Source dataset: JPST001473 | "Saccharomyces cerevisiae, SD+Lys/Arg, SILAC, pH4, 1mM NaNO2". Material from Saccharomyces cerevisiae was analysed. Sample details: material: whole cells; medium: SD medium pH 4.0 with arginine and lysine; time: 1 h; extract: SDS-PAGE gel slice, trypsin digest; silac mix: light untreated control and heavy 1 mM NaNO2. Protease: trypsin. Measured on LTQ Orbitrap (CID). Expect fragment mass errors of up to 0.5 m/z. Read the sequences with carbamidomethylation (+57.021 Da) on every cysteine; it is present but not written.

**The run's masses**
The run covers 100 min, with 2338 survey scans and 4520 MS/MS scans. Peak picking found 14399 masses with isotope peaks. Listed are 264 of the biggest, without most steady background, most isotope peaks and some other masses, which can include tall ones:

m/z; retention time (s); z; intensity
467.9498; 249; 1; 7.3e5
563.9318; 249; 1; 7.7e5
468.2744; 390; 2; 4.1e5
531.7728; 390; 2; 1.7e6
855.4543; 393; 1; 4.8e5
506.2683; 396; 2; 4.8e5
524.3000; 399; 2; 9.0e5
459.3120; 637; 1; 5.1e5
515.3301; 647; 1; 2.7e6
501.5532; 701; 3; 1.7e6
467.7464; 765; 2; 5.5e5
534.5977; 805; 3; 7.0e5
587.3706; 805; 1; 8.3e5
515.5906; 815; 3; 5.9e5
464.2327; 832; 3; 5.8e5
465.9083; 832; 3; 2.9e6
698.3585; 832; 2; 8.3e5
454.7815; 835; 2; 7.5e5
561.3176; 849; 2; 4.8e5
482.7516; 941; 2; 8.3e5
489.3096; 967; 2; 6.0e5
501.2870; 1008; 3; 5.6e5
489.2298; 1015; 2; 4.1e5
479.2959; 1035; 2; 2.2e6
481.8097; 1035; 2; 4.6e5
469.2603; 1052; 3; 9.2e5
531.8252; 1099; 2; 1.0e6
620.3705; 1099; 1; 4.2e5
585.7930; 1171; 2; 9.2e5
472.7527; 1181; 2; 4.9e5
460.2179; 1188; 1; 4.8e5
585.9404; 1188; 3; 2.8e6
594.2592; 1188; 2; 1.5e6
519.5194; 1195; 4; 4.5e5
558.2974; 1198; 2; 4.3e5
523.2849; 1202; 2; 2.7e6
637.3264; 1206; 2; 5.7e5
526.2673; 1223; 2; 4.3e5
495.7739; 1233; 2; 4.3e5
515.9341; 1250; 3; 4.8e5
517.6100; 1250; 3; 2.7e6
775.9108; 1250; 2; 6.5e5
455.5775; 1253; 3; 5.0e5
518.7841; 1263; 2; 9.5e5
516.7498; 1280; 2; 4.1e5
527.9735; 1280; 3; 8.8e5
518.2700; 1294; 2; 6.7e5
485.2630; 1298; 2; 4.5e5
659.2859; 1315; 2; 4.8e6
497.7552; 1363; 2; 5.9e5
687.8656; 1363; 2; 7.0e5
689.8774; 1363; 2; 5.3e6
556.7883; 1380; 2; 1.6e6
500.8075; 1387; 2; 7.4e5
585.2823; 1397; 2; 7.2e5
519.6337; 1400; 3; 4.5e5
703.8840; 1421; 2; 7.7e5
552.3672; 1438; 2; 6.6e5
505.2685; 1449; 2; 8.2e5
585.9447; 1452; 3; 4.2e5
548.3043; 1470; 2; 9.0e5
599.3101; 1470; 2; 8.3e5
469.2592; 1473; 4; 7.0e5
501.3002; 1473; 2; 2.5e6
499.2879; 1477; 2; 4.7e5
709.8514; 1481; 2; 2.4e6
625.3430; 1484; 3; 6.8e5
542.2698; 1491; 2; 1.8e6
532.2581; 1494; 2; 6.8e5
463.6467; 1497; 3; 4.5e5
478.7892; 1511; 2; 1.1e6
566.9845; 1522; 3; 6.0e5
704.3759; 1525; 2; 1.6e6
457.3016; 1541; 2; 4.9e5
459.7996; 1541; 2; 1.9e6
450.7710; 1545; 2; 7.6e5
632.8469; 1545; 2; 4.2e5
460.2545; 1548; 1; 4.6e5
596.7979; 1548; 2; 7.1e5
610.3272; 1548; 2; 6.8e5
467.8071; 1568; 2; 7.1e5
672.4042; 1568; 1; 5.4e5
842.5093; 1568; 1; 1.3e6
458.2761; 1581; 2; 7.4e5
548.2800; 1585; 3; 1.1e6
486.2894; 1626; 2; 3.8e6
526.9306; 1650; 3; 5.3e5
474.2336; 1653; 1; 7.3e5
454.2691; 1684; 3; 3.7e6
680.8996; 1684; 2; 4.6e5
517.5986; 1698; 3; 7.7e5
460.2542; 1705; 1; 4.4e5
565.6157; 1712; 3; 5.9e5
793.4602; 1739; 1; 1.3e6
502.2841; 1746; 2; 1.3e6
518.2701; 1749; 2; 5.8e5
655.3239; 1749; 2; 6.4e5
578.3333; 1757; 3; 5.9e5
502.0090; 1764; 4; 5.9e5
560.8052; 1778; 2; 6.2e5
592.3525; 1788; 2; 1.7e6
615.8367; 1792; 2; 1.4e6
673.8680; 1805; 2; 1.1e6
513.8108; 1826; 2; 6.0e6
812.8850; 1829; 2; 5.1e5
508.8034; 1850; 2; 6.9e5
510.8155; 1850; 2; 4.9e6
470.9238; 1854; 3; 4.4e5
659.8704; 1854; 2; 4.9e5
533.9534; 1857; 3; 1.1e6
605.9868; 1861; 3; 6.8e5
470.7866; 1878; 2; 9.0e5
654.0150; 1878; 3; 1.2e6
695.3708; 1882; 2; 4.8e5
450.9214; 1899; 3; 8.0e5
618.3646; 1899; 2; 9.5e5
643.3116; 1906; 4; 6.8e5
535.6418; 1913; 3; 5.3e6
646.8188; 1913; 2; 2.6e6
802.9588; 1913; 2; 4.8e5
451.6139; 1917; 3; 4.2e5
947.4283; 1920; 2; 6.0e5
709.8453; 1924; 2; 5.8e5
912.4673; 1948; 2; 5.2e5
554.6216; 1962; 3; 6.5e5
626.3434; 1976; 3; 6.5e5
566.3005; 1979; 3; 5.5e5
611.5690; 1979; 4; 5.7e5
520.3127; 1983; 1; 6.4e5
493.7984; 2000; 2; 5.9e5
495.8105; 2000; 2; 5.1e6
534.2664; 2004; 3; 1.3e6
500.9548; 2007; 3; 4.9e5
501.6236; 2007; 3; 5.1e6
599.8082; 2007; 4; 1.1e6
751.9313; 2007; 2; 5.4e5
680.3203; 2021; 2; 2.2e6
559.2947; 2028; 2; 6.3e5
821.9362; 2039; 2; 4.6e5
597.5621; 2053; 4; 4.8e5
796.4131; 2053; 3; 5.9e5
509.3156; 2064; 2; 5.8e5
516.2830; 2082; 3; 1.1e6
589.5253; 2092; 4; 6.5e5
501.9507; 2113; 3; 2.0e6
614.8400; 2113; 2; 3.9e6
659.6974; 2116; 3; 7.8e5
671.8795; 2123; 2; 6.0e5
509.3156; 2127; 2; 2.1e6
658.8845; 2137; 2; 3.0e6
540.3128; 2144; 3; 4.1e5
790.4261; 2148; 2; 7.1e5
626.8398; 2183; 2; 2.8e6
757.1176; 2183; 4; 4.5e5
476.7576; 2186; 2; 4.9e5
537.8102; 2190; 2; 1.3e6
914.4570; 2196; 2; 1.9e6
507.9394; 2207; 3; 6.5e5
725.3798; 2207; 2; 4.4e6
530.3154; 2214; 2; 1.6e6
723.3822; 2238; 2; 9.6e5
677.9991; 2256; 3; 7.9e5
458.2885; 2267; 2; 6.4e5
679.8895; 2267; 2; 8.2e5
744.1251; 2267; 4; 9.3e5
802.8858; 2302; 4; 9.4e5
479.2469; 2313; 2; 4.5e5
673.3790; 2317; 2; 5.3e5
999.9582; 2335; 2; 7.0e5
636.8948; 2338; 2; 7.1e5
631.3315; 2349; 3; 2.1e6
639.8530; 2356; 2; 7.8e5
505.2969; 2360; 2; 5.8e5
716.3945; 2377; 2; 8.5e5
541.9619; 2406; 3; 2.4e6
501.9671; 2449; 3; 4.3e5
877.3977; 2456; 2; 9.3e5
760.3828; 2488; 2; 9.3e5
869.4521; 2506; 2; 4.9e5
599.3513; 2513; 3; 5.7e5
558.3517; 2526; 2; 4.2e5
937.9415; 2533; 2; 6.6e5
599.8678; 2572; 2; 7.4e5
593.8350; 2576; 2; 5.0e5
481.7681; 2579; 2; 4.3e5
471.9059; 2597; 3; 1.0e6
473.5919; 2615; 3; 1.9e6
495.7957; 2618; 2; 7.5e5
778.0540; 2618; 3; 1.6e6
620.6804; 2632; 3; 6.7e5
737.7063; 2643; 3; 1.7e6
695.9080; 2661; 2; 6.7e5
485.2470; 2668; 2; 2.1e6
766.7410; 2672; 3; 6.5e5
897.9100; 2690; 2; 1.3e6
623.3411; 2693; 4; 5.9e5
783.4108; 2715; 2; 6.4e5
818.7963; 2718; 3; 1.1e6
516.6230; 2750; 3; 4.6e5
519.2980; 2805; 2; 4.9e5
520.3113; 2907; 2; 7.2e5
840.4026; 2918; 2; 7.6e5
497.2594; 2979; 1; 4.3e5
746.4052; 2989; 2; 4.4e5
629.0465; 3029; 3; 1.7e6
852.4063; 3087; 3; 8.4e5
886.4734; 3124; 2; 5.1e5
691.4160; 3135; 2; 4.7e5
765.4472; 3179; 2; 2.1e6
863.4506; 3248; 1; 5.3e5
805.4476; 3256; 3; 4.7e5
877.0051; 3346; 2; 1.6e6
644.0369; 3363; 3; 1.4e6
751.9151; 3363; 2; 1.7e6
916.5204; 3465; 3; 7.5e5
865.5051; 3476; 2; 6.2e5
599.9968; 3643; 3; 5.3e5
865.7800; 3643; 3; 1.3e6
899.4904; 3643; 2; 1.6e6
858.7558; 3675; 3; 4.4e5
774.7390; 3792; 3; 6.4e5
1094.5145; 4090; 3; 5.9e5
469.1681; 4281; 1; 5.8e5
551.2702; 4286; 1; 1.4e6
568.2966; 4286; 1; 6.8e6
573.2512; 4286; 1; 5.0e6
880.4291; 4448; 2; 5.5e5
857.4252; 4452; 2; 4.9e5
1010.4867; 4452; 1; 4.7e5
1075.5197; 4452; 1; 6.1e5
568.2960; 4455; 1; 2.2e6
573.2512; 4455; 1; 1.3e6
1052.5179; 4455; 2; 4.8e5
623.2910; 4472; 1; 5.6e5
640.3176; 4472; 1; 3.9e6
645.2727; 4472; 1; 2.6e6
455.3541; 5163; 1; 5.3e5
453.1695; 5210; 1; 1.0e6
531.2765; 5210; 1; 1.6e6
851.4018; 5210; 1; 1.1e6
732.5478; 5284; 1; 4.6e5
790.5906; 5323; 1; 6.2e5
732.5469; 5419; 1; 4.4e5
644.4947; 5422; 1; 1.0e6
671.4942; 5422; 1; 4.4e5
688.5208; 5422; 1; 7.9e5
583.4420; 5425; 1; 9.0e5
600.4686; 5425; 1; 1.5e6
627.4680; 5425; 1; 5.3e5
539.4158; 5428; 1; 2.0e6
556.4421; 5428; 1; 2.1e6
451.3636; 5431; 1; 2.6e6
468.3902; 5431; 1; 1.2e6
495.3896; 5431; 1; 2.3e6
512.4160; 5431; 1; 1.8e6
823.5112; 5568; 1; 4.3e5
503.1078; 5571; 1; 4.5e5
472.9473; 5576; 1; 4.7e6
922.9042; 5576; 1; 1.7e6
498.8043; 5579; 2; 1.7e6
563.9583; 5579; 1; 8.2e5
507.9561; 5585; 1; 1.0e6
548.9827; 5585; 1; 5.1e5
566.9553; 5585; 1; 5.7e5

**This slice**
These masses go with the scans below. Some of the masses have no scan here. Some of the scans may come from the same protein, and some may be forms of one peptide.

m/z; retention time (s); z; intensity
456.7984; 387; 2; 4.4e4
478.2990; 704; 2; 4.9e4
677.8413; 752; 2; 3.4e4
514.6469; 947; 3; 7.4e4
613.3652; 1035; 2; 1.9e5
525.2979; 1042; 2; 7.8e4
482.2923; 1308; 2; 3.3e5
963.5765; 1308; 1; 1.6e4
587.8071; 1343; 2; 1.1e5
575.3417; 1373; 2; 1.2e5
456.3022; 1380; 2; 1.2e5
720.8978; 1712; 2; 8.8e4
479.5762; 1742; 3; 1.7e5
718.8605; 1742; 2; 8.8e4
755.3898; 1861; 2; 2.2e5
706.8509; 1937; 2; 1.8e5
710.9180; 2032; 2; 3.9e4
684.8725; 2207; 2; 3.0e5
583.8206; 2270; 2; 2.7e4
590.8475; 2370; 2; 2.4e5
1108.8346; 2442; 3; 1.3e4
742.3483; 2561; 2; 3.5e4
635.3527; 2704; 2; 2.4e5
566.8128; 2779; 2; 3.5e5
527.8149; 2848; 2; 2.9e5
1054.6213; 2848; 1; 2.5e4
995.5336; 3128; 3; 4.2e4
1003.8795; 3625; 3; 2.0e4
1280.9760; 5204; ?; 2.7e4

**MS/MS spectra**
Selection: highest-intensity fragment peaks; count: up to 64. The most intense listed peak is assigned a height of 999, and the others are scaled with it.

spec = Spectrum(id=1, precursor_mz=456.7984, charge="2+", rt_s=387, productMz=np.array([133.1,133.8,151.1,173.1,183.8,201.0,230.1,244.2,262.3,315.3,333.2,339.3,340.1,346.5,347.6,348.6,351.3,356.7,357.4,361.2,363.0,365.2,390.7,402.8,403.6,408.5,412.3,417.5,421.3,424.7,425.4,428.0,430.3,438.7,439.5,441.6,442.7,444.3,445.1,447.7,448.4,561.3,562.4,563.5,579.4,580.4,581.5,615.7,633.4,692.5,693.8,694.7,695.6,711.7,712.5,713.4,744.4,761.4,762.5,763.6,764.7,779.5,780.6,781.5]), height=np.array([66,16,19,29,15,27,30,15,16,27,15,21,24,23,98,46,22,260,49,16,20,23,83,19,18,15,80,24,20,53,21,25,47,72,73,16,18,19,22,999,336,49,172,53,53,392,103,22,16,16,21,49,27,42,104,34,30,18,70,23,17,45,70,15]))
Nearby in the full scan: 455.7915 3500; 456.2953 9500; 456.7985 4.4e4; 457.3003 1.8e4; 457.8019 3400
Proposed sequence: AEK(+4)PK(+4)AEK(+4)
Confidence: 0.99
Protein: Elongation factor 1-gamma 2 (TEF4, P36008)
Marked peaks: 351.3 is y(3); 580.4 is y(5); 712.5 is y(6); 356.7 is y(6)²⁺; 421.3 is y(7)²⁺; 430.3 is b(4); 562.4 is b(5); 762.5 is b(7); 315.3 is b(3)-H2O; 412.3 is b(4)-H2O; 173.1 is a(2); 447.7 is parent-H2O²⁺; 563.5 is b(5) 13C; 581.5 is y(5) 13C; 713.4 is y(6) 13C; 763.6 is b(7) 13C

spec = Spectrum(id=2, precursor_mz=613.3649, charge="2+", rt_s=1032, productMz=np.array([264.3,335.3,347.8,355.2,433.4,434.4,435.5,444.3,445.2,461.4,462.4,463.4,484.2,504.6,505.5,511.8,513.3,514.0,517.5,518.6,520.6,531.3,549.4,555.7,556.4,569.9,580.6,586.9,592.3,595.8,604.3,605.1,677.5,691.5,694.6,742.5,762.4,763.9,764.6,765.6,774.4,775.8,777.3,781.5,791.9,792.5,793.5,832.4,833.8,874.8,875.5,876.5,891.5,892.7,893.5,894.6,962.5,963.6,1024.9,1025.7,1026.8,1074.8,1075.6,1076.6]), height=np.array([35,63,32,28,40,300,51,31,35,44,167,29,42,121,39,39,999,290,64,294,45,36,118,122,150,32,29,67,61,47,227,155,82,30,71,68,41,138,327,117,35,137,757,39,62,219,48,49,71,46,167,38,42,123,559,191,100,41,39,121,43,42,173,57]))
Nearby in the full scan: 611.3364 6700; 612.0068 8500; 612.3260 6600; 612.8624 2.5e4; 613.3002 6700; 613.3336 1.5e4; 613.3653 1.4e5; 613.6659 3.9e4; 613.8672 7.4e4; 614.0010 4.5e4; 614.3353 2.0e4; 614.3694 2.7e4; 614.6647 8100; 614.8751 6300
Proposed sequence: SLK(+4)ESQDVAIK(+4)
Confidence: 0.99
Protein: Urea amidolyase (DUR1,2, P32528)
Marked peaks: 264.3 is y(2); 335.3 is y(3); 434.4 is y(4); 764.6 is y(7); 893.5 is y(8); 1025.7 is y(9); 513.3 is y(9)²⁺; 569.9 is y(10)²⁺; 462.4 is b(4); 792.5 is b(7); 891.5 is b(8); 962.5 is b(9); 1075.6 is b(10); 875.5 is y(8)-H2O; 504.6 is y(9)-H2O²⁺; 444.3 is b(4)-H2O; 445.2 is b(4)-NH3; 774.4 is b(7)-H2O; 549.4 is y(5) or b(5); 677.5 is y(6) or b(6); 604.3 is parent-H2O²⁺; 435.5 is y(4) 13C; 463.4 is b(4) 13C; 765.6 is y(7) 13C; 793.5 is b(7) 13C; 894.6 is y(8) 13C; 963.6 is b(9) 13C; 1026.8 is y(9) 13C; 1076.6 is b(10) 13C

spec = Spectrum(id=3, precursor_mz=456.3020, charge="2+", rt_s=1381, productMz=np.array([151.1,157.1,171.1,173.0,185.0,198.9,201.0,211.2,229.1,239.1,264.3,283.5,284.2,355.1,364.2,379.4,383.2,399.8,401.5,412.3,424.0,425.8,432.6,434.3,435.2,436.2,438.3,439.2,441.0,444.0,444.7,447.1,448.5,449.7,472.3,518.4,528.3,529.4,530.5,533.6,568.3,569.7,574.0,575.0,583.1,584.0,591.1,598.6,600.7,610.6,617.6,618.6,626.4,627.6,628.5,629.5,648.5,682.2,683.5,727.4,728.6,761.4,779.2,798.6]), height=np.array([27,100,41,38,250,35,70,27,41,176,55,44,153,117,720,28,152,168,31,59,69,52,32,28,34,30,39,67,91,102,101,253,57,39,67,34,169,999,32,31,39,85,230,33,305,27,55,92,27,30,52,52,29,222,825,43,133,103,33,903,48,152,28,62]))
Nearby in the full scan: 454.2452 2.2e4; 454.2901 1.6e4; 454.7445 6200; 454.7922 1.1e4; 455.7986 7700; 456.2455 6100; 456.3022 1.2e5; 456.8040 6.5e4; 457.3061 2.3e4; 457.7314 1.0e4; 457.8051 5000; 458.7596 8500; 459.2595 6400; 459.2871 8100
Proposed sequence: LAVVGAHLK(+4)
Confidence: 0.99
Protein: Urea amidolyase (DUR1,2, P32528)
Marked peaks: 151.1 is y(1); 264.3 is y(2); 472.3 is y(4); 529.4 is y(5); 628.5 is y(6); 727.4 is y(7); 364.2 is y(7)²⁺; 798.6 is y(8); 399.8 is y(8)²⁺; 185.0 is b(2); 284.2 is b(3); 648.5 is b(7); 761.4 is b(8); 157.1 is a(2); 383.2 is b(4) or y(3)-H2O; 447.1 is parent-H2O²⁺; 530.5 is y(5) 13C; 629.5 is y(6) 13C; 728.6 is y(7) 13C

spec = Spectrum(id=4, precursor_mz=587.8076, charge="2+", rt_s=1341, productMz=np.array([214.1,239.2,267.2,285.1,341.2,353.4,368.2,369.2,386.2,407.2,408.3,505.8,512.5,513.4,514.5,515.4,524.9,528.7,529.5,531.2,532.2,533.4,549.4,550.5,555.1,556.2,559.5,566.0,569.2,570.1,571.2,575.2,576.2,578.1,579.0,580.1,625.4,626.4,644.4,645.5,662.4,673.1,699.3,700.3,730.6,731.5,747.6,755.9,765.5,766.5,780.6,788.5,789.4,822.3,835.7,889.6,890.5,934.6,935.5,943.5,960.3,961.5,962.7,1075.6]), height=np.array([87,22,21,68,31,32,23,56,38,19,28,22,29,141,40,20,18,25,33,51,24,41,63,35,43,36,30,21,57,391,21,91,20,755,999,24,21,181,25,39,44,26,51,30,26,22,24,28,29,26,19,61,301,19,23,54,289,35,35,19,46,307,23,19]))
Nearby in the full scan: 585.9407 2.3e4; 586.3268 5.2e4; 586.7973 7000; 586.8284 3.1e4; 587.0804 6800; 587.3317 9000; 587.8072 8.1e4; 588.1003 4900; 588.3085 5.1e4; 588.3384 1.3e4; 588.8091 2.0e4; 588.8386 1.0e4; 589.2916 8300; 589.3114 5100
Proposed sequence: VNATYLCTTK(+4)
Confidence: 0.99
Protein: Urea amidolyase (DUR1,2, P32528)
Marked peaks: 513.4 is y(4); 626.4 is y(5); 789.4 is y(6); 890.5 is y(7); 961.5 is y(8); 1075.6 is y(9); 214.1 is b(2); 285.1 is b(3); 386.2 is b(4); 549.4 is b(5); 662.4 is b(6); 822.3 is b(7); 943.5 is y(8)-H2O; 267.2 is b(3)-H2O; 368.2 is b(4)-H2O; 369.2 is b(4)-NH3; 531.2 is b(5)-H2O; 644.4 is b(6)-H2O; 579.0 is parent-H2O²⁺; 514.5 is y(4) 13C; 962.7 is y(8) 13C

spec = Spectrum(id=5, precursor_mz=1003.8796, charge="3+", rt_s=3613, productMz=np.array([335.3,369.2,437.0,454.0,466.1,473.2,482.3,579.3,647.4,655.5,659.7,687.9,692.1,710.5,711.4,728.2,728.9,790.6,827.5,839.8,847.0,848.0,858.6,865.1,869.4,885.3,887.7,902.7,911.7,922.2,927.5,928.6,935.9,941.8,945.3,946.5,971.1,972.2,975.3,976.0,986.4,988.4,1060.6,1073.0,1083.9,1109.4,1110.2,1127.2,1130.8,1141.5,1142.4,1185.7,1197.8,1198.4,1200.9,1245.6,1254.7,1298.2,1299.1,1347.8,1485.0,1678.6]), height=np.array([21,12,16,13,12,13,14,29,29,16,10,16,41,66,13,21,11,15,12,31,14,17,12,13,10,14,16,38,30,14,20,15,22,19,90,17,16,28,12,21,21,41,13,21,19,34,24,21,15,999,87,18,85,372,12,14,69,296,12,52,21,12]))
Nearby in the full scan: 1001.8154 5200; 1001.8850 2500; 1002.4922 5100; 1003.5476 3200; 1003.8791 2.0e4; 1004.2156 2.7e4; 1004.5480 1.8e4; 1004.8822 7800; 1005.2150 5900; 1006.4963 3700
Proposed sequence: LDSVSILPSFETPILAQM(ox)EK(+4)VNELSPK(+4)
Confidence: 0.85
Not ruled out: LDSVSILPSFETP(ox)ILAQMEK(+4)VNELSPK(+4) (0.05)
Localization is not certain.
Protein: Urea amidolyase (DUR1,2, P32528)
Marked peaks (first sequence): 335.3 is y(3); 911.7 is y(16)²⁺; 976.0 is y(17)²⁺; 1141.5 is y(20)²⁺; 1198.4 is y(21)²⁺; 1254.7 is y(22)²⁺; 1298.2 is y(23)²⁺; 1347.8 is y(24)²⁺; 728.2 is b(7); 902.7 is y(16)-H2O²⁺; 710.5 is b(7)-H2O; 711.4 is b(7)-H2O 13C

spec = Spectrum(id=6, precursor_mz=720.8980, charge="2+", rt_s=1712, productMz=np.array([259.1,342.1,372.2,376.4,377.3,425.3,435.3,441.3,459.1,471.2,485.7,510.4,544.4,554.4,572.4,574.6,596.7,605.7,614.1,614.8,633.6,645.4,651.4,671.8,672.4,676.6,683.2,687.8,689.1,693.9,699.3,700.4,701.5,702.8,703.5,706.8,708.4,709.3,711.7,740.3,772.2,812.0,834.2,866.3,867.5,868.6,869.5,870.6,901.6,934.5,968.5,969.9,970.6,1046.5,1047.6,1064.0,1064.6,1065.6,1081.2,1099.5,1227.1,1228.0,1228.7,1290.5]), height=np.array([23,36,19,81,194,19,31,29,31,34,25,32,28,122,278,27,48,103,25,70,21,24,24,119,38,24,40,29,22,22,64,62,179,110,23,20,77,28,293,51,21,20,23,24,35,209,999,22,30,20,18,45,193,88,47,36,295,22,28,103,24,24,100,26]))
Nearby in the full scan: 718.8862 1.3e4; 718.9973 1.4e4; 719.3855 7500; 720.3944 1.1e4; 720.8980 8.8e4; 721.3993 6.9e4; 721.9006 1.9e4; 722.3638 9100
Proposed sequence: VIEETPAPNLPEK(+4)
Confidence: 0.99
Protein: Urea amidolyase (DUR1,2, P32528)
Marked peaks: 377.3 is y(3); 701.5 is y(6); 869.5 is y(8); 435.3 is y(8)²⁺; 970.6 is y(9); 1099.5 is y(10); 1228.7 is y(11); 671.8 is y(12)²⁺; 471.2 is b(4); 572.4 is b(5); 740.3 is b(7); 1064.6 is b(10); 554.4 is b(5)-H2O; 651.4 is b(6)-H2O; 934.5 is b(9)-NH3; 1046.5 is b(10)-H2O; 544.4 is a(5); 711.7 is parent-H2O²⁺; 870.6 is y(8) 13C; 1065.6 is b(10) 13C

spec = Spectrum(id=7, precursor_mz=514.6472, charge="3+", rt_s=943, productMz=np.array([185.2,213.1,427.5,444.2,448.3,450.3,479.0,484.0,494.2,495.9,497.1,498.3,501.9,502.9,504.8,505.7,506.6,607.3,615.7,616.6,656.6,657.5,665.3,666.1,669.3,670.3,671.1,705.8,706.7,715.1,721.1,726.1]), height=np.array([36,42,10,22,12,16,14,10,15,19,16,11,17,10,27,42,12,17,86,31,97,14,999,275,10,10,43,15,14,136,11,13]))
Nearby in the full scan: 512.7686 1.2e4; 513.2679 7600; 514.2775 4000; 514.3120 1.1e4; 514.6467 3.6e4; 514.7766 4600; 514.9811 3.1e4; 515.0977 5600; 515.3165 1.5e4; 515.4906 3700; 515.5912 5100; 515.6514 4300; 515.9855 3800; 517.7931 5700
Proposed sequence: IVVNEK(+4)ESQDLK(+4)K(+4)
Confidence: 0.85
Protein: 5'-3' exoribonuclease 1 (XRN1, P22147)
Marked peaks: 615.7 is y(10)²⁺; 665.3 is y(11)²⁺; 444.2 is y(11)³⁺; 715.1 is y(12)²⁺; 213.1 is b(2); 656.6 is y(11)-H2O²⁺; 185.2 is a(2)

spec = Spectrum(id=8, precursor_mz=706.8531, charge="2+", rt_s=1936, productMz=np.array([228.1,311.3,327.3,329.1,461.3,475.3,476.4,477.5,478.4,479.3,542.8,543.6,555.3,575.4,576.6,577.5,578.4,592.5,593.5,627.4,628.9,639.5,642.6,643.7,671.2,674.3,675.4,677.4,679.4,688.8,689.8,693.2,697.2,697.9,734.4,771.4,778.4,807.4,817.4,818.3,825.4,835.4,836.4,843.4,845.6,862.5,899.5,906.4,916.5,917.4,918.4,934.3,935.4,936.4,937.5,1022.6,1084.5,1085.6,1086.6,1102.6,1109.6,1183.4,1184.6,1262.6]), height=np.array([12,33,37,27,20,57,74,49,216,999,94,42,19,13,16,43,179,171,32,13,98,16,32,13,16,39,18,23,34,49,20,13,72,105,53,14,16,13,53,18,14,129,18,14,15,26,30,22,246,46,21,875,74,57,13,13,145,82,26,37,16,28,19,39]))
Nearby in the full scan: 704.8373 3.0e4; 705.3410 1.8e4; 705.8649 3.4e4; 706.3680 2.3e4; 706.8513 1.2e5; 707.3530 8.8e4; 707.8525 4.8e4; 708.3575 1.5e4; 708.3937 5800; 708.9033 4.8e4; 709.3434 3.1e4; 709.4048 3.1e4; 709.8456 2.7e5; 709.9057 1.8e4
Proposed sequence: GVFSCQGVVPACK(+4)
Confidence: 0.99
Protein: Urea amidolyase (DUR1,2, P32528)
Marked peaks: 311.3 is y(2); 479.3 is y(4); 578.4 is y(5); 677.4 is y(6); 734.4 is y(7); 862.5 is y(8); 628.9 is y(11)²⁺; 679.4 is b(6); 835.4 is b(8); 934.3 is b(9); 1102.6 is b(11); 1262.6 is b(12); 817.4 is b(8)-H2O; 916.5 is b(9)-H2O; 1084.5 is b(11)-H2O; 906.4 is a(9); 697.9 is parent-H2O²⁺; 836.4 is b(8) 13C; 935.4 is b(9) 13C

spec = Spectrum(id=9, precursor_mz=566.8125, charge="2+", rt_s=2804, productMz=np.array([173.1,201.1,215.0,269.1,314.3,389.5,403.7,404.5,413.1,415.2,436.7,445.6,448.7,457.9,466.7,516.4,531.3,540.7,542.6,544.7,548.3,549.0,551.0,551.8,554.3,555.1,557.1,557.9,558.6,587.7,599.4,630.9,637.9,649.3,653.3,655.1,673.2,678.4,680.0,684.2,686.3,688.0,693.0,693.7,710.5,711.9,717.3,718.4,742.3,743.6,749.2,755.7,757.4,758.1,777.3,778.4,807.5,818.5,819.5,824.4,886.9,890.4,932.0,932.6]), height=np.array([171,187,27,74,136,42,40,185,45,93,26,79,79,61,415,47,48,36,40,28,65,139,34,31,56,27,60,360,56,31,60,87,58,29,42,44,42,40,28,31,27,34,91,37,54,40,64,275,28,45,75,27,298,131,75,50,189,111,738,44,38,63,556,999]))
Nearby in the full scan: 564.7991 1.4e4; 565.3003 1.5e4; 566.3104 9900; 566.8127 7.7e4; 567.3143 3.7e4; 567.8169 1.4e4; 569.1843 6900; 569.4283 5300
Proposed sequence: SIITSDFFAK(+4)
Confidence: 0.98
Protein: Urea amidolyase (DUR1,2, P32528)
Marked peaks: 516.4 is y(4); 718.4 is y(6); 819.5 is y(7); 932.6 is y(8); 466.7 is y(8)²⁺; 201.1 is b(2); 314.3 is b(3); 415.2 is b(4); 599.4 is b(6)-H2O; 173.1 is a(2); 557.9 is parent-H2O²⁺

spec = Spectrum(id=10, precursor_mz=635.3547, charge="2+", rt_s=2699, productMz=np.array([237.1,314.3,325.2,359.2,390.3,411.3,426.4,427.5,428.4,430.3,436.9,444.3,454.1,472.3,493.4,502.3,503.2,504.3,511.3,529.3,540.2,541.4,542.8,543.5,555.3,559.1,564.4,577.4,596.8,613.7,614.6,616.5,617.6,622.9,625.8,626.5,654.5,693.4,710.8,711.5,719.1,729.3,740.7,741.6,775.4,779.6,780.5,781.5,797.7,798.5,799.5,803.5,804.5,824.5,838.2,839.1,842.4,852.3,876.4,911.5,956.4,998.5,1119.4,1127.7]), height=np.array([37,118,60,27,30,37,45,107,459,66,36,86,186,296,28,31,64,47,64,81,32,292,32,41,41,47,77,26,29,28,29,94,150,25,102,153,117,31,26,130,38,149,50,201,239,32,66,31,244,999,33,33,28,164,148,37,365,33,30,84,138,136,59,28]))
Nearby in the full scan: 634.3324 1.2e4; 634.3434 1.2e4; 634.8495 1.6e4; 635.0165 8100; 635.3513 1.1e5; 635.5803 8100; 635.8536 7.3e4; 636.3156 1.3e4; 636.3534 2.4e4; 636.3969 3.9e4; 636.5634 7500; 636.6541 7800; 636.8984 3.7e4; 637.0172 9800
Proposed sequence: AAESLGSLLNYK(+4)
Confidence: 0.99
Protein: Urea amidolyase (DUR1,2, P32528)
Marked peaks: 314.3 is y(2); 428.4 is y(3); 541.4 is y(4); 654.5 is y(5); 741.6 is y(6); 798.5 is y(7); 911.5 is y(8); 998.5 is y(9); 1127.7 is y(10); 564.4 is y(10)²⁺; 359.2 is b(4); 472.3 is b(5); 529.3 is b(6); 616.5 is b(7); 729.3 is b(8); 842.4 is b(9); 956.4 is b(10); 1119.4 is b(11); 411.3 is y(3)-NH3; 780.5 is y(7)-H2O; 454.1 is b(5)-H2O; 511.3 is b(6)-H2O; 711.5 is b(8)-H2O; 824.5 is b(9)-H2O; 444.3 is a(5); 626.5 is parent-H2O²⁺; 799.5 is y(7) 13C

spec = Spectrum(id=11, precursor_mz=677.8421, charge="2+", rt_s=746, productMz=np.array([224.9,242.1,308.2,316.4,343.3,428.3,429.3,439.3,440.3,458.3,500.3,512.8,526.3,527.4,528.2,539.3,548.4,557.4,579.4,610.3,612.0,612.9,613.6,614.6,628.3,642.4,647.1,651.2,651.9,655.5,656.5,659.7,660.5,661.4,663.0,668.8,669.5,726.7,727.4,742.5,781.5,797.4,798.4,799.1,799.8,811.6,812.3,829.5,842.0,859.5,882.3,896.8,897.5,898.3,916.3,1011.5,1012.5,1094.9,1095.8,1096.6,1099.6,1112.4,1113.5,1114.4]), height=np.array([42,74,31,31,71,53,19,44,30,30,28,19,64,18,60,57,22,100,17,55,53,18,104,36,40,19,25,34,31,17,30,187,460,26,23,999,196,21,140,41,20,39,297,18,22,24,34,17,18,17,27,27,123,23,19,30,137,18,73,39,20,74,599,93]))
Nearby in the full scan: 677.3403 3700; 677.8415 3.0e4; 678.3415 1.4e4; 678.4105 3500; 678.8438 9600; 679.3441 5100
Proposed sequence: LQTDVANSSSNSK(+4)
Confidence: 0.99
Protein: DNA-directed RNA polymerase I subunit RPA190 (RPA190, P10964)
Marked peaks: 439.3 is y(4); 526.3 is y(5); 613.6 is y(6); 727.4 is y(7); 798.4 is y(8); 897.5 is y(9); 1012.5 is y(10); 1113.5 is y(11); 242.1 is b(2); 343.3 is b(3); 458.3 is b(4); 557.4 is b(5); 628.3 is b(6); 742.5 is b(7); 829.5 is b(8); 781.5 is y(8)-NH3; 539.3 is b(5)-H2O; 610.3 is b(6)-H2O; 811.6 is b(8)-H2O; 812.3 is b(8)-NH3; 1099.6 is b(11)-H2O; 668.8 is parent-H2O²⁺; 527.4 is y(5) 13C; 614.6 is y(6) 13C; 898.3 is y(9) 13C; 1114.4 is y(11) 13C

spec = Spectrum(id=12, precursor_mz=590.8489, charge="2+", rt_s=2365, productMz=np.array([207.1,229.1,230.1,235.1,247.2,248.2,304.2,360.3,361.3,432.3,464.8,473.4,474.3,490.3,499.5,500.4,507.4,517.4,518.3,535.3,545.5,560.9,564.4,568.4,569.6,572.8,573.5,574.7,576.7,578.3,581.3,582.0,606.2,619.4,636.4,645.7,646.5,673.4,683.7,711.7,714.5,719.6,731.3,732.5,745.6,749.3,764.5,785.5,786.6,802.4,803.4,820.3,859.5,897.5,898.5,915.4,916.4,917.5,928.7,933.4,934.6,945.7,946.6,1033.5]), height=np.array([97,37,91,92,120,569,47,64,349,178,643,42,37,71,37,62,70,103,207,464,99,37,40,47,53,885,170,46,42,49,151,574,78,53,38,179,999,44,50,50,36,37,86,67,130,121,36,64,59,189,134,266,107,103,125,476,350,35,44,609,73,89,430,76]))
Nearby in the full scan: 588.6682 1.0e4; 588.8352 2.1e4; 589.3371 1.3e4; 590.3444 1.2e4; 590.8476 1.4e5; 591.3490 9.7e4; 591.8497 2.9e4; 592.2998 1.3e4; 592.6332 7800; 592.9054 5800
Proposed sequence: FSSNVTIAIPK(+4)
Confidence: 0.99
Protein: Urea amidolyase (DUR1,2, P32528)
Marked peaks: 248.2 is y(2); 361.3 is y(3); 432.3 is y(4); 545.5 is y(5); 646.5 is y(6); 745.6 is y(7); 859.5 is y(8); 946.6 is y(9); 1033.5 is y(10); 235.1 is b(2); 535.3 is b(5); 636.4 is b(6); 749.3 is b(7); 820.3 is b(8); 933.4 is b(9); 230.1 is y(2)-H2O; 928.7 is y(9)-H2O; 304.2 is b(3)-H2O; 518.3 is b(5)-NH3; 619.4 is b(6)-NH3; 731.3 is b(7)-H2O; 802.4 is b(8)-H2O; 915.4 is b(9)-H2O; 207.1 is a(2); 517.4 is y(10)²⁺ or b(5)-H2O; 582.0 is parent-H2O²⁺; 916.4 is b(9)-H2O 13C; 934.6 is b(9) 13C

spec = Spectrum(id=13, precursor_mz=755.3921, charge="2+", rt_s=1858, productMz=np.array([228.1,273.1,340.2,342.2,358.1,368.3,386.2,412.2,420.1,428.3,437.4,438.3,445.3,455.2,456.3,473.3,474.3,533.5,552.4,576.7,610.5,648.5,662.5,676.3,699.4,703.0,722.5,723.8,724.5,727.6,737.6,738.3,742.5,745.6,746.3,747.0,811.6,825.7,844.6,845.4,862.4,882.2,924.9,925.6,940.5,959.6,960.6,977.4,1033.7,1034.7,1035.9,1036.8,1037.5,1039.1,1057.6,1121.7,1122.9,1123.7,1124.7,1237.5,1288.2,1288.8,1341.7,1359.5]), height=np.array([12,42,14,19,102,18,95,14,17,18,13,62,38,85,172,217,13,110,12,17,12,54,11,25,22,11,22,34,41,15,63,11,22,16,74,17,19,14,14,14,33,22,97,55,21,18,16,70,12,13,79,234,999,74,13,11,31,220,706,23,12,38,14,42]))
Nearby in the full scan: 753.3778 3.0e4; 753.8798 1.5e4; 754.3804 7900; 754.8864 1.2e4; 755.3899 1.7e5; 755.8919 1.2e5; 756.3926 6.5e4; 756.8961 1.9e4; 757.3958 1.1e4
Proposed sequence: GTNISPEYDPTLAK(+4)
Confidence: 0.99
Protein: Urea amidolyase (DUR1,2, P32528)
Marked peaks: 533.5 is y(5); 648.5 is y(6); 940.5 is y(8); 1037.5 is y(9); 1124.7 is y(10); 1237.5 is y(11); 676.3 is y(12)²⁺; 273.1 is b(3); 386.2 is b(4); 473.3 is b(5); 699.4 is b(7); 862.4 is b(8); 977.4 is b(9); 1288.8 is b(12); 1359.5 is b(13); 455.2 is b(5)-H2O; 456.3 is b(5)-NH3; 358.1 is a(4); 445.3 is a(5); 474.3 is b(5) 13C

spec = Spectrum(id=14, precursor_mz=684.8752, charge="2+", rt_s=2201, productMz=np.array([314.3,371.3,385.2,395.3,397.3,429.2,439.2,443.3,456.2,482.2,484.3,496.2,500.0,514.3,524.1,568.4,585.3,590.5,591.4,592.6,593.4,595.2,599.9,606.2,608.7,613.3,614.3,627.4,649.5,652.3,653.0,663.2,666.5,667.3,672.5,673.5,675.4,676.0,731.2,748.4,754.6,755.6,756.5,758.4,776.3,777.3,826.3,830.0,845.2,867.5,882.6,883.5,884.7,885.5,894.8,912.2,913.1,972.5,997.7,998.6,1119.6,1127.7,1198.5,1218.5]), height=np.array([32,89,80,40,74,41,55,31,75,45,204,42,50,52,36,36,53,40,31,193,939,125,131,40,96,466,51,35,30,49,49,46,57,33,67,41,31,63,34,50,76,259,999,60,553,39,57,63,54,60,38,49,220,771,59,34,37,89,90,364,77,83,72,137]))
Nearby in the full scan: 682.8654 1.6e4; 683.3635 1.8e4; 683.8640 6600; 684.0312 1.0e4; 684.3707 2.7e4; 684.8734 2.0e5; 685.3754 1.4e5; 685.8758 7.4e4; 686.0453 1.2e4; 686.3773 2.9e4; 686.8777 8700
Proposed sequence: VAAELEYPVM(ox)VK(+4)
Confidence: 0.99
Protein: Urea amidolyase (DUR1,2, P32528)
Marked peaks: 397.3 is y(3); 593.4 is y(5); 756.5 is y(6); 885.5 is y(7); 998.6 is y(8); 1127.7 is y(9); 599.9 is y(10)²⁺; 371.3 is b(4); 484.3 is b(5); 613.3 is b(6); 776.3 is b(7); 972.5 is b(9); 1119.6 is b(10); 1218.5 is b(11); 867.5 is y(7)-H2O; 595.2 is b(6)-H2O; 758.4 is b(7)-H2O; 456.2 is a(5); 748.4 is a(7); 614.3 is b(6) 13C; 777.3 is b(7) 13C

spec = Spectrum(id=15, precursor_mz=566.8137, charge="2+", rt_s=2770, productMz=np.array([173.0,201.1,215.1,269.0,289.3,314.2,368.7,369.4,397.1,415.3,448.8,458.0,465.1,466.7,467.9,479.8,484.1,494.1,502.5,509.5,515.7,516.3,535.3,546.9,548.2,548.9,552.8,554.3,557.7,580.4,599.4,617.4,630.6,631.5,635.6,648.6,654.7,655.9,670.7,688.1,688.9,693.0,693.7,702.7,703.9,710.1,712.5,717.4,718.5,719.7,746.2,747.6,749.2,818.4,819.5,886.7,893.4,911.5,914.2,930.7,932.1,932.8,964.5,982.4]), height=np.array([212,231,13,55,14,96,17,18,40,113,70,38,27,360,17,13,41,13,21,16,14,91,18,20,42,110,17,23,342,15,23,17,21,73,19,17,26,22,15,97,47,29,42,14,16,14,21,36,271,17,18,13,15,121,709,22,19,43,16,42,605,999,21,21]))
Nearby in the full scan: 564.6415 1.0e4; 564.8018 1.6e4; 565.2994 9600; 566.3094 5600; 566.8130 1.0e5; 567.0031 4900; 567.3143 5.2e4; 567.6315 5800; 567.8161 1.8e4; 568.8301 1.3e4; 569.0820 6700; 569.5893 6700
The same precursor as scan 9. Shared peaks include scan 9's b(2), b(3), b(4), y(4), y(6), y(7), y(8) and y(8)²⁺.
Proposed sequence: SIITSDFFAK(+4)
Confidence: 0.99
Protein: Urea amidolyase (DUR1,2, P32528)
Marked peaks: 516.3 is y(4); 631.5 is y(5); 718.5 is y(6); 819.5 is y(7); 932.8 is y(8); 466.7 is y(8)²⁺; 201.1 is b(2); 314.2 is b(3); 415.3 is b(4); 502.5 is b(5); 911.5 is b(8); 982.4 is b(9); 599.4 is b(6)-H2O; 964.5 is b(9)-H2O; 173.0 is a(2); 557.7 is parent-H2O²⁺; 719.7 is y(6) 13C

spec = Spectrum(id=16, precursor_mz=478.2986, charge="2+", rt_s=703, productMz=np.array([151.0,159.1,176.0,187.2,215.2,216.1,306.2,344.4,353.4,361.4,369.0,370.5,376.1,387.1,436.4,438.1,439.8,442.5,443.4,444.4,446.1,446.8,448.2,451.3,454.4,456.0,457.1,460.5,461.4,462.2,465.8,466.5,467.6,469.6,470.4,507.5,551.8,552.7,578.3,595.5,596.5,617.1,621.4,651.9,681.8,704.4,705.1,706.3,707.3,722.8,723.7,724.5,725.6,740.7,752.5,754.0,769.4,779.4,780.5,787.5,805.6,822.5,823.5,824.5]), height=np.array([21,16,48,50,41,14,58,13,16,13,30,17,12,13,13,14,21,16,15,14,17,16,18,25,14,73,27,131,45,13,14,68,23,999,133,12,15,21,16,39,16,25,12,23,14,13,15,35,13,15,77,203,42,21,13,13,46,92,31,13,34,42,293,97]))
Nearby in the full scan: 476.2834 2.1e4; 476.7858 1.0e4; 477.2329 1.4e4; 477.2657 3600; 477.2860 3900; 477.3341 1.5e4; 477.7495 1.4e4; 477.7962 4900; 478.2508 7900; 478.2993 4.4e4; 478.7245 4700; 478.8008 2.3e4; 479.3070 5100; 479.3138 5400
Proposed sequence: K(+4)VEELTTK(+4)
Confidence: 0.99
Protein: ATP-dependent RNA helicase eIF4A (TIF1, P10081)
Marked peaks: 466.5 is y(4); 595.5 is y(5); 724.5 is y(6); 823.5 is y(7); 469.6 is parent-H2O²⁺; 467.6 is y(4) 13C; 596.5 is y(5) 13C; 725.6 is y(6) 13C; 824.5 is y(7) 13C

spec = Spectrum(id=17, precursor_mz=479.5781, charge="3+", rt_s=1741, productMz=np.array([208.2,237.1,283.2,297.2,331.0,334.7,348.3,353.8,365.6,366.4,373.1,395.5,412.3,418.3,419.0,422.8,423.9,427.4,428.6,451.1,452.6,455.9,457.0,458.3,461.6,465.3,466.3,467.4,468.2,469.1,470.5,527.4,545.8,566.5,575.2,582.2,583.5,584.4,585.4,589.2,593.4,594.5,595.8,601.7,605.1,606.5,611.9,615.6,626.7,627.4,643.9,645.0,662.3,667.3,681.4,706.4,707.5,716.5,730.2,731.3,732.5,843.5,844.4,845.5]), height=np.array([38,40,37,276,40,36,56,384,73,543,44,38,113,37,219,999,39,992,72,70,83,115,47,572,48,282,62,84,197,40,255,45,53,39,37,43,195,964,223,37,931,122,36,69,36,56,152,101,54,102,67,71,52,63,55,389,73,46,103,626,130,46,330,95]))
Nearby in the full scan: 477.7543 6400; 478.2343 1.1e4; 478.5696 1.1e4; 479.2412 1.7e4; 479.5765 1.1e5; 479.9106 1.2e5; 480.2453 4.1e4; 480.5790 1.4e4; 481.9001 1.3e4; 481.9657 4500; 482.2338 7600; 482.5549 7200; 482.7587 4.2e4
Proposed sequence: HVEVQLM(ox)GDGFGK(+4)
Confidence: 0.99
Protein: Urea amidolyase (DUR1,2, P32528)
Marked peaks: 208.2 is y(2); 412.3 is y(4); 527.4 is y(5); 584.4 is y(6); 731.3 is y(7); 366.4 is y(7)²⁺; 844.4 is y(8); 422.8 is y(8)²⁺; 465.3 is b(4); 593.4 is b(5); 297.2 is b(5)²⁺; 706.4 is b(6); 353.8 is b(6)²⁺; 427.4 is b(7)²⁺; 455.9 is b(8)²⁺; 615.6 is b(11)²⁺; 643.9 is b(12)²⁺; 466.3 is b(4) 13C; 585.4 is y(6) 13C; 594.5 is b(5) 13C; 707.5 is b(6) 13C; 732.5 is y(7) 13C; 845.5 is y(8) 13C

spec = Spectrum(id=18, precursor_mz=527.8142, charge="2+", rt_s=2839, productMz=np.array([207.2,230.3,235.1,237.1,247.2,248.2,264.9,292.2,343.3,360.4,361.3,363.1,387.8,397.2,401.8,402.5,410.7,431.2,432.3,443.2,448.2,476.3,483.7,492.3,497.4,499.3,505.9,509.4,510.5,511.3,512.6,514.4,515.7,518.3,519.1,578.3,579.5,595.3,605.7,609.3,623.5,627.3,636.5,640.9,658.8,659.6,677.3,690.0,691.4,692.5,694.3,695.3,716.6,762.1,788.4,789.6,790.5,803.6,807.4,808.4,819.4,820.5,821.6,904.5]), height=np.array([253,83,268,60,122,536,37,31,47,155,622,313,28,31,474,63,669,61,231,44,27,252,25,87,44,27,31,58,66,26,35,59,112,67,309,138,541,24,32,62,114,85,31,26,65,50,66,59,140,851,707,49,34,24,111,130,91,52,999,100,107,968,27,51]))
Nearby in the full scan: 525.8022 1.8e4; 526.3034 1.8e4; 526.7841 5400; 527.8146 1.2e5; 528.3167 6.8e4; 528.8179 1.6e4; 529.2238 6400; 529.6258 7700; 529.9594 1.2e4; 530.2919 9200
Proposed sequence: AYQLFALPK(+4)
Confidence: 0.99
Protein: Urea amidolyase (DUR1,2, P32528)
Marked peaks: 248.2 is y(2); 361.3 is y(3); 432.3 is y(4); 579.5 is y(5); 692.5 is y(6); 820.5 is y(7); 410.7 is y(7)²⁺; 492.3 is y(8)²⁺; 235.1 is b(2); 363.1 is b(3); 476.3 is b(4); 623.5 is b(5); 694.3 is b(6); 807.4 is b(7); 904.5 is b(8); 343.3 is y(3)-H2O; 803.6 is y(7)-NH3; 677.3 is b(6)-NH3; 207.2 is a(2); 448.2 is a(4); 519.1 is parent-H2O²⁺; 695.3 is b(6) 13C; 808.4 is b(7) 13C; 821.6 is y(7) 13C

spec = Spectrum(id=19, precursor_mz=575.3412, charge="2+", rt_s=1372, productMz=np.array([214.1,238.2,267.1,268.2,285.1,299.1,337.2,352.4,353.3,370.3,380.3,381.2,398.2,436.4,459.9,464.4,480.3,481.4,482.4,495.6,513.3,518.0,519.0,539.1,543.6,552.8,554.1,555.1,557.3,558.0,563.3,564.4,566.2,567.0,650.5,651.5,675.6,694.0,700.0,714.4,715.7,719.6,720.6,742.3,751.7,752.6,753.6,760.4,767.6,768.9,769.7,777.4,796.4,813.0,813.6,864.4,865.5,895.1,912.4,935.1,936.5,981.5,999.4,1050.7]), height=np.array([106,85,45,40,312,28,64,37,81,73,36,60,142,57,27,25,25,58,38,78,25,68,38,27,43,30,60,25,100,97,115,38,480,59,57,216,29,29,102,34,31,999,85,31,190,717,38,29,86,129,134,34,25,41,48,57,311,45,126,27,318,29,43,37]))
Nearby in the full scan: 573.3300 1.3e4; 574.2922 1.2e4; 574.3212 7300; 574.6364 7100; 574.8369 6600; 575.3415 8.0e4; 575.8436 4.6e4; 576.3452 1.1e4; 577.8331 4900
Proposed sequence: VNAITSQVVSK(+4)
Confidence: 0.99
Protein: DNA-directed RNA polymerase I subunit RPA190 (RPA190, P10964)
Marked peaks: 238.2 is y(2); 337.2 is y(3); 436.4 is y(4); 651.5 is y(6); 752.6 is y(7); 865.5 is y(8); 936.5 is y(9); 1050.7 is y(10); 214.1 is b(2); 285.1 is b(3); 398.2 is b(4); 714.4 is b(7); 912.4 is b(9); 267.1 is b(3)-H2O; 380.3 is b(4)-H2O; 381.2 is b(4)-NH3; 481.4 is b(5)-H2O; 796.4 is b(8)-NH3; 981.5 is b(10)-H2O; 370.3 is a(4); 566.2 is parent-H2O²⁺; 753.6 is y(7) 13C

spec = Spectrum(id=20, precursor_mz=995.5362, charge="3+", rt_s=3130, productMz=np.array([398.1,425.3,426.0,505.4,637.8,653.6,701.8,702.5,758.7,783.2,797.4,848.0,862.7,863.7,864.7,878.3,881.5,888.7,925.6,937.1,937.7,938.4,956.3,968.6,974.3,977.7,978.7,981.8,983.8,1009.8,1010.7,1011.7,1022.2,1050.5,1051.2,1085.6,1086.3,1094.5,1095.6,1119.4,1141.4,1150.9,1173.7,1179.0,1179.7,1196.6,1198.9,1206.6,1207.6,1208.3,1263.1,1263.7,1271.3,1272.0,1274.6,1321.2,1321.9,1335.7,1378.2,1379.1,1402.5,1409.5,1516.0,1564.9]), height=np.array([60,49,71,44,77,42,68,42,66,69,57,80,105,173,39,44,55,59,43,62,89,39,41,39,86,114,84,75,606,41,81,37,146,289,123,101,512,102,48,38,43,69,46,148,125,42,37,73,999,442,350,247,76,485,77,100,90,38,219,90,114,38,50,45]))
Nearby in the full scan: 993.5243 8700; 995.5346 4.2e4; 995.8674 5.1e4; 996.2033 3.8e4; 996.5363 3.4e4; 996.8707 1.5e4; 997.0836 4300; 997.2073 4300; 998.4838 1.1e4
Proposed sequence: QTNVQGGEAGGITQQIGATYFPIDAIK(+4)AK(+4)
Confidence: 0.99
Protein: Eukaryotic translation initiation factor 5B (FUN12, P39730)
Marked peaks: 653.6 is y(6); 863.7 is y(8); 1010.7 is y(9); 1173.7 is y(10); 1274.6 is y(11); 1402.5 is y(13); 1516.0 is y(14); 758.7 is y(14)²⁺; 937.1 is y(17)²⁺; 1022.2 is y(19)²⁺; 1050.5 is y(20)²⁺; 1086.3 is y(21)²⁺; 1150.9 is y(22)²⁺; 1179.0 is y(23)²⁺; 1207.6 is y(24)²⁺; 1272.0 is y(25)²⁺; 1321.2 is y(26)²⁺; 1378.2 is y(27)²⁺; 425.3 is b(4)-H2O; 1094.5 is b(12)-H2O; 1196.6 is b(13)-NH3; 1263.1 is y(25)-H2O²⁺ or y(25)-NH3²⁺; 864.7 is y(8) 13C; 1011.7 is y(9) 13C

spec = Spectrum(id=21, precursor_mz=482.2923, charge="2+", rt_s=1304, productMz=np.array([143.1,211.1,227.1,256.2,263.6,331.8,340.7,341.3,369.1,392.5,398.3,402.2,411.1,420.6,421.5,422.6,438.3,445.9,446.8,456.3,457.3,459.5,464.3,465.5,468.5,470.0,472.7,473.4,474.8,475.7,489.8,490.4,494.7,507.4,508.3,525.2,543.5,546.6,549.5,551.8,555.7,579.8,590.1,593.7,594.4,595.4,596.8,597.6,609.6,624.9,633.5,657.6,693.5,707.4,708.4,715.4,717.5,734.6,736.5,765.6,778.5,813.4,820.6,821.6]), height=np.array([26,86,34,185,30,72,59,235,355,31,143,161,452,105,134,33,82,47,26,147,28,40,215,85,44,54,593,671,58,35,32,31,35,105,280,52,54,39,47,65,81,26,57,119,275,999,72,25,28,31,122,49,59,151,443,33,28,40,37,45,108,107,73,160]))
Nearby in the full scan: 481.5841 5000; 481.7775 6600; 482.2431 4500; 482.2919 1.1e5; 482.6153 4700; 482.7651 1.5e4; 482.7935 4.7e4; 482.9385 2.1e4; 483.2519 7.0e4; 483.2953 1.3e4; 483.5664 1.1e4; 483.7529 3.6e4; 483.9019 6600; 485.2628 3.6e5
Proposed sequence: AALLSSGNVK(+4)
Confidence: 0.99
Protein: Eukaryotic translation initiation factor 5B (FUN12, P39730)
Marked peaks: 421.5 is y(4); 508.3 is y(5); 595.4 is y(6); 708.4 is y(7); 821.6 is y(8); 411.1 is y(8)²⁺; 143.1 is b(2); 256.2 is b(3); 369.1 is b(4); 456.3 is b(5); 543.5 is b(6); 813.4 is b(9); 490.4 is y(5)-H2O; 438.3 is b(5)-H2O; 341.3 is a(4); 473.4 is parent-H2O²⁺; 422.6 is y(4) 13C; 457.3 is b(5) 13C

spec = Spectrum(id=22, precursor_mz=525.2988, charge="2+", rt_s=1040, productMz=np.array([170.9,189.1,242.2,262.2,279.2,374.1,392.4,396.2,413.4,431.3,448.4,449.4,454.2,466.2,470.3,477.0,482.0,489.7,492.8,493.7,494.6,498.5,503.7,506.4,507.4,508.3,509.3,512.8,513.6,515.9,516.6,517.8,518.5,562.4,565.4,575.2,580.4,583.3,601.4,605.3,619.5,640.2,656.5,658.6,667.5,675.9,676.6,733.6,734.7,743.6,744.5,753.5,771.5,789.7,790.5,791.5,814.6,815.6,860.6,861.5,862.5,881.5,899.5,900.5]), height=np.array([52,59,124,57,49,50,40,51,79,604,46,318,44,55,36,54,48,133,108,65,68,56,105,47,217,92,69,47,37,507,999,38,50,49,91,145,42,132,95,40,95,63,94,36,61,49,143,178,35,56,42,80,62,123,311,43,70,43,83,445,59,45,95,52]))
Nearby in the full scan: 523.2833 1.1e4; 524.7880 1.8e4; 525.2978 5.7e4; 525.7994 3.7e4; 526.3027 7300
Proposed sequence: STAGGGGIGLQK(+4)
Confidence: 0.99
Protein: Urea amidolyase (DUR1,2, P32528)
Marked peaks: 279.2 is y(2); 392.4 is y(3); 449.4 is y(4); 562.4 is y(5); 619.5 is y(6); 676.6 is y(7); 733.6 is y(8); 790.5 is y(9); 861.5 is y(10); 189.1 is b(2); 374.1 is b(5); 601.4 is b(8); 771.5 is b(10); 899.5 is b(11); 262.2 is y(2)-NH3; 242.2 is b(3)-H2O; 470.3 is b(7)-H2O; 583.3 is b(8)-H2O; 753.5 is b(10)-H2O; 881.5 is b(11)-H2O; 516.6 is parent-H2O²⁺; 734.7 is y(8) 13C; 791.5 is y(9) 13C; 862.5 is y(10) 13C; 900.5 is b(11) 13C

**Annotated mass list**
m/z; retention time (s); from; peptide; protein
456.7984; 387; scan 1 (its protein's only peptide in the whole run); AEK(+4)PK(+4)AEK(+4); TEF4 (rests on one peptide)
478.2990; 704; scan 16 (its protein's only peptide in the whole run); K(+4)VEELTTK(+4); TIF1 (rests on one peptide)
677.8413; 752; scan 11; LQTDVANSSSNSK(+4); RPA190
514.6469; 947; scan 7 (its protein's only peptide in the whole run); IVVNEK(+4)ESQDLK(+4)K(+4); XRN1 (rests on one peptide)
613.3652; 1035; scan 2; SLK(+4)ESQDVAIK(+4); DUR1,2
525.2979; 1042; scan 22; STAGGGGIGLQK(+4); DUR1,2
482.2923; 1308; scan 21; AALLSSGNVK(+4); FUN12
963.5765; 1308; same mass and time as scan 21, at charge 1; AALLSSGNVK(+4); FUN12
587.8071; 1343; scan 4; VNATYLCTTK(+4); DUR1,2
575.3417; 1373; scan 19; VNAITSQVVSK(+4); RPA190
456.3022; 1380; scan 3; LAVVGAHLK(+4); DUR1,2
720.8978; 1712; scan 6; VIEETPAPNLPEK(+4); DUR1,2
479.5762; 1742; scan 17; HVEVQLM(ox)GDGFGK(+4); DUR1,2
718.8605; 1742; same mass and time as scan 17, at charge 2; HVEVQLM(ox)GDGFGK(+4); DUR1,2
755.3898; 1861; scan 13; GTNISPEYDPTLAK(+4); DUR1,2
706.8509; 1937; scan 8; GVFSCQGVVPACK(+4); DUR1,2
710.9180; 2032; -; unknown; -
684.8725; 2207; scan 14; VAAELEYPVM(ox)VK(+4); DUR1,2
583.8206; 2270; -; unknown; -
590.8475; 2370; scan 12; FSSNVTIAIPK(+4); DUR1,2
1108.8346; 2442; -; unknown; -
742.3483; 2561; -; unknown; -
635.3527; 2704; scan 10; AAESLGSLLNYK(+4); DUR1,2
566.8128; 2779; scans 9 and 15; SIITSDFFAK(+4); DUR1,2
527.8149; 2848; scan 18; AYQLFALPK(+4); DUR1,2
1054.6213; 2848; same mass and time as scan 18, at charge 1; AYQLFALPK(+4); DUR1,2
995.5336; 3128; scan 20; QTNVQGGEAGGITQQIGATYFPIDAIK(+4)AK(+4); FUN12
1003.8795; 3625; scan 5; LDSVSILPSFETPILAQM(ox)EK(+4)VNELSPK(+4) (site uncertain); DUR1,2
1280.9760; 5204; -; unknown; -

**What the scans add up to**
- Scans 2, 3, 4, 5, 6, 8, 9, 10, 12, 13, 14, 15, 17, 18 and 22: 14 peptides of Urea amidolyase (DUR1,2, P32528). These scans cover residues 203-215, 259-269, 495-503, 514-523, 527-535, 777-800, 838-850, 868-880, 888-899, 1004-1017, 1053-1062, 1389-1399 and 1409-1435 of its 1835 residues.
- Scans 11 and 19: 2 peptides of DNA-directed RNA polymerase I subunit RPA190 (RPA190, P10964). These scans cover residues 900-910 and 1351-1363 of its 1664 residues.
- Scans 20 and 21: 2 peptides of Eukaryotic translation initiation factor 5B (FUN12, P39730). These scans cover residues 253-262 and 427-455 of its 1002 residues.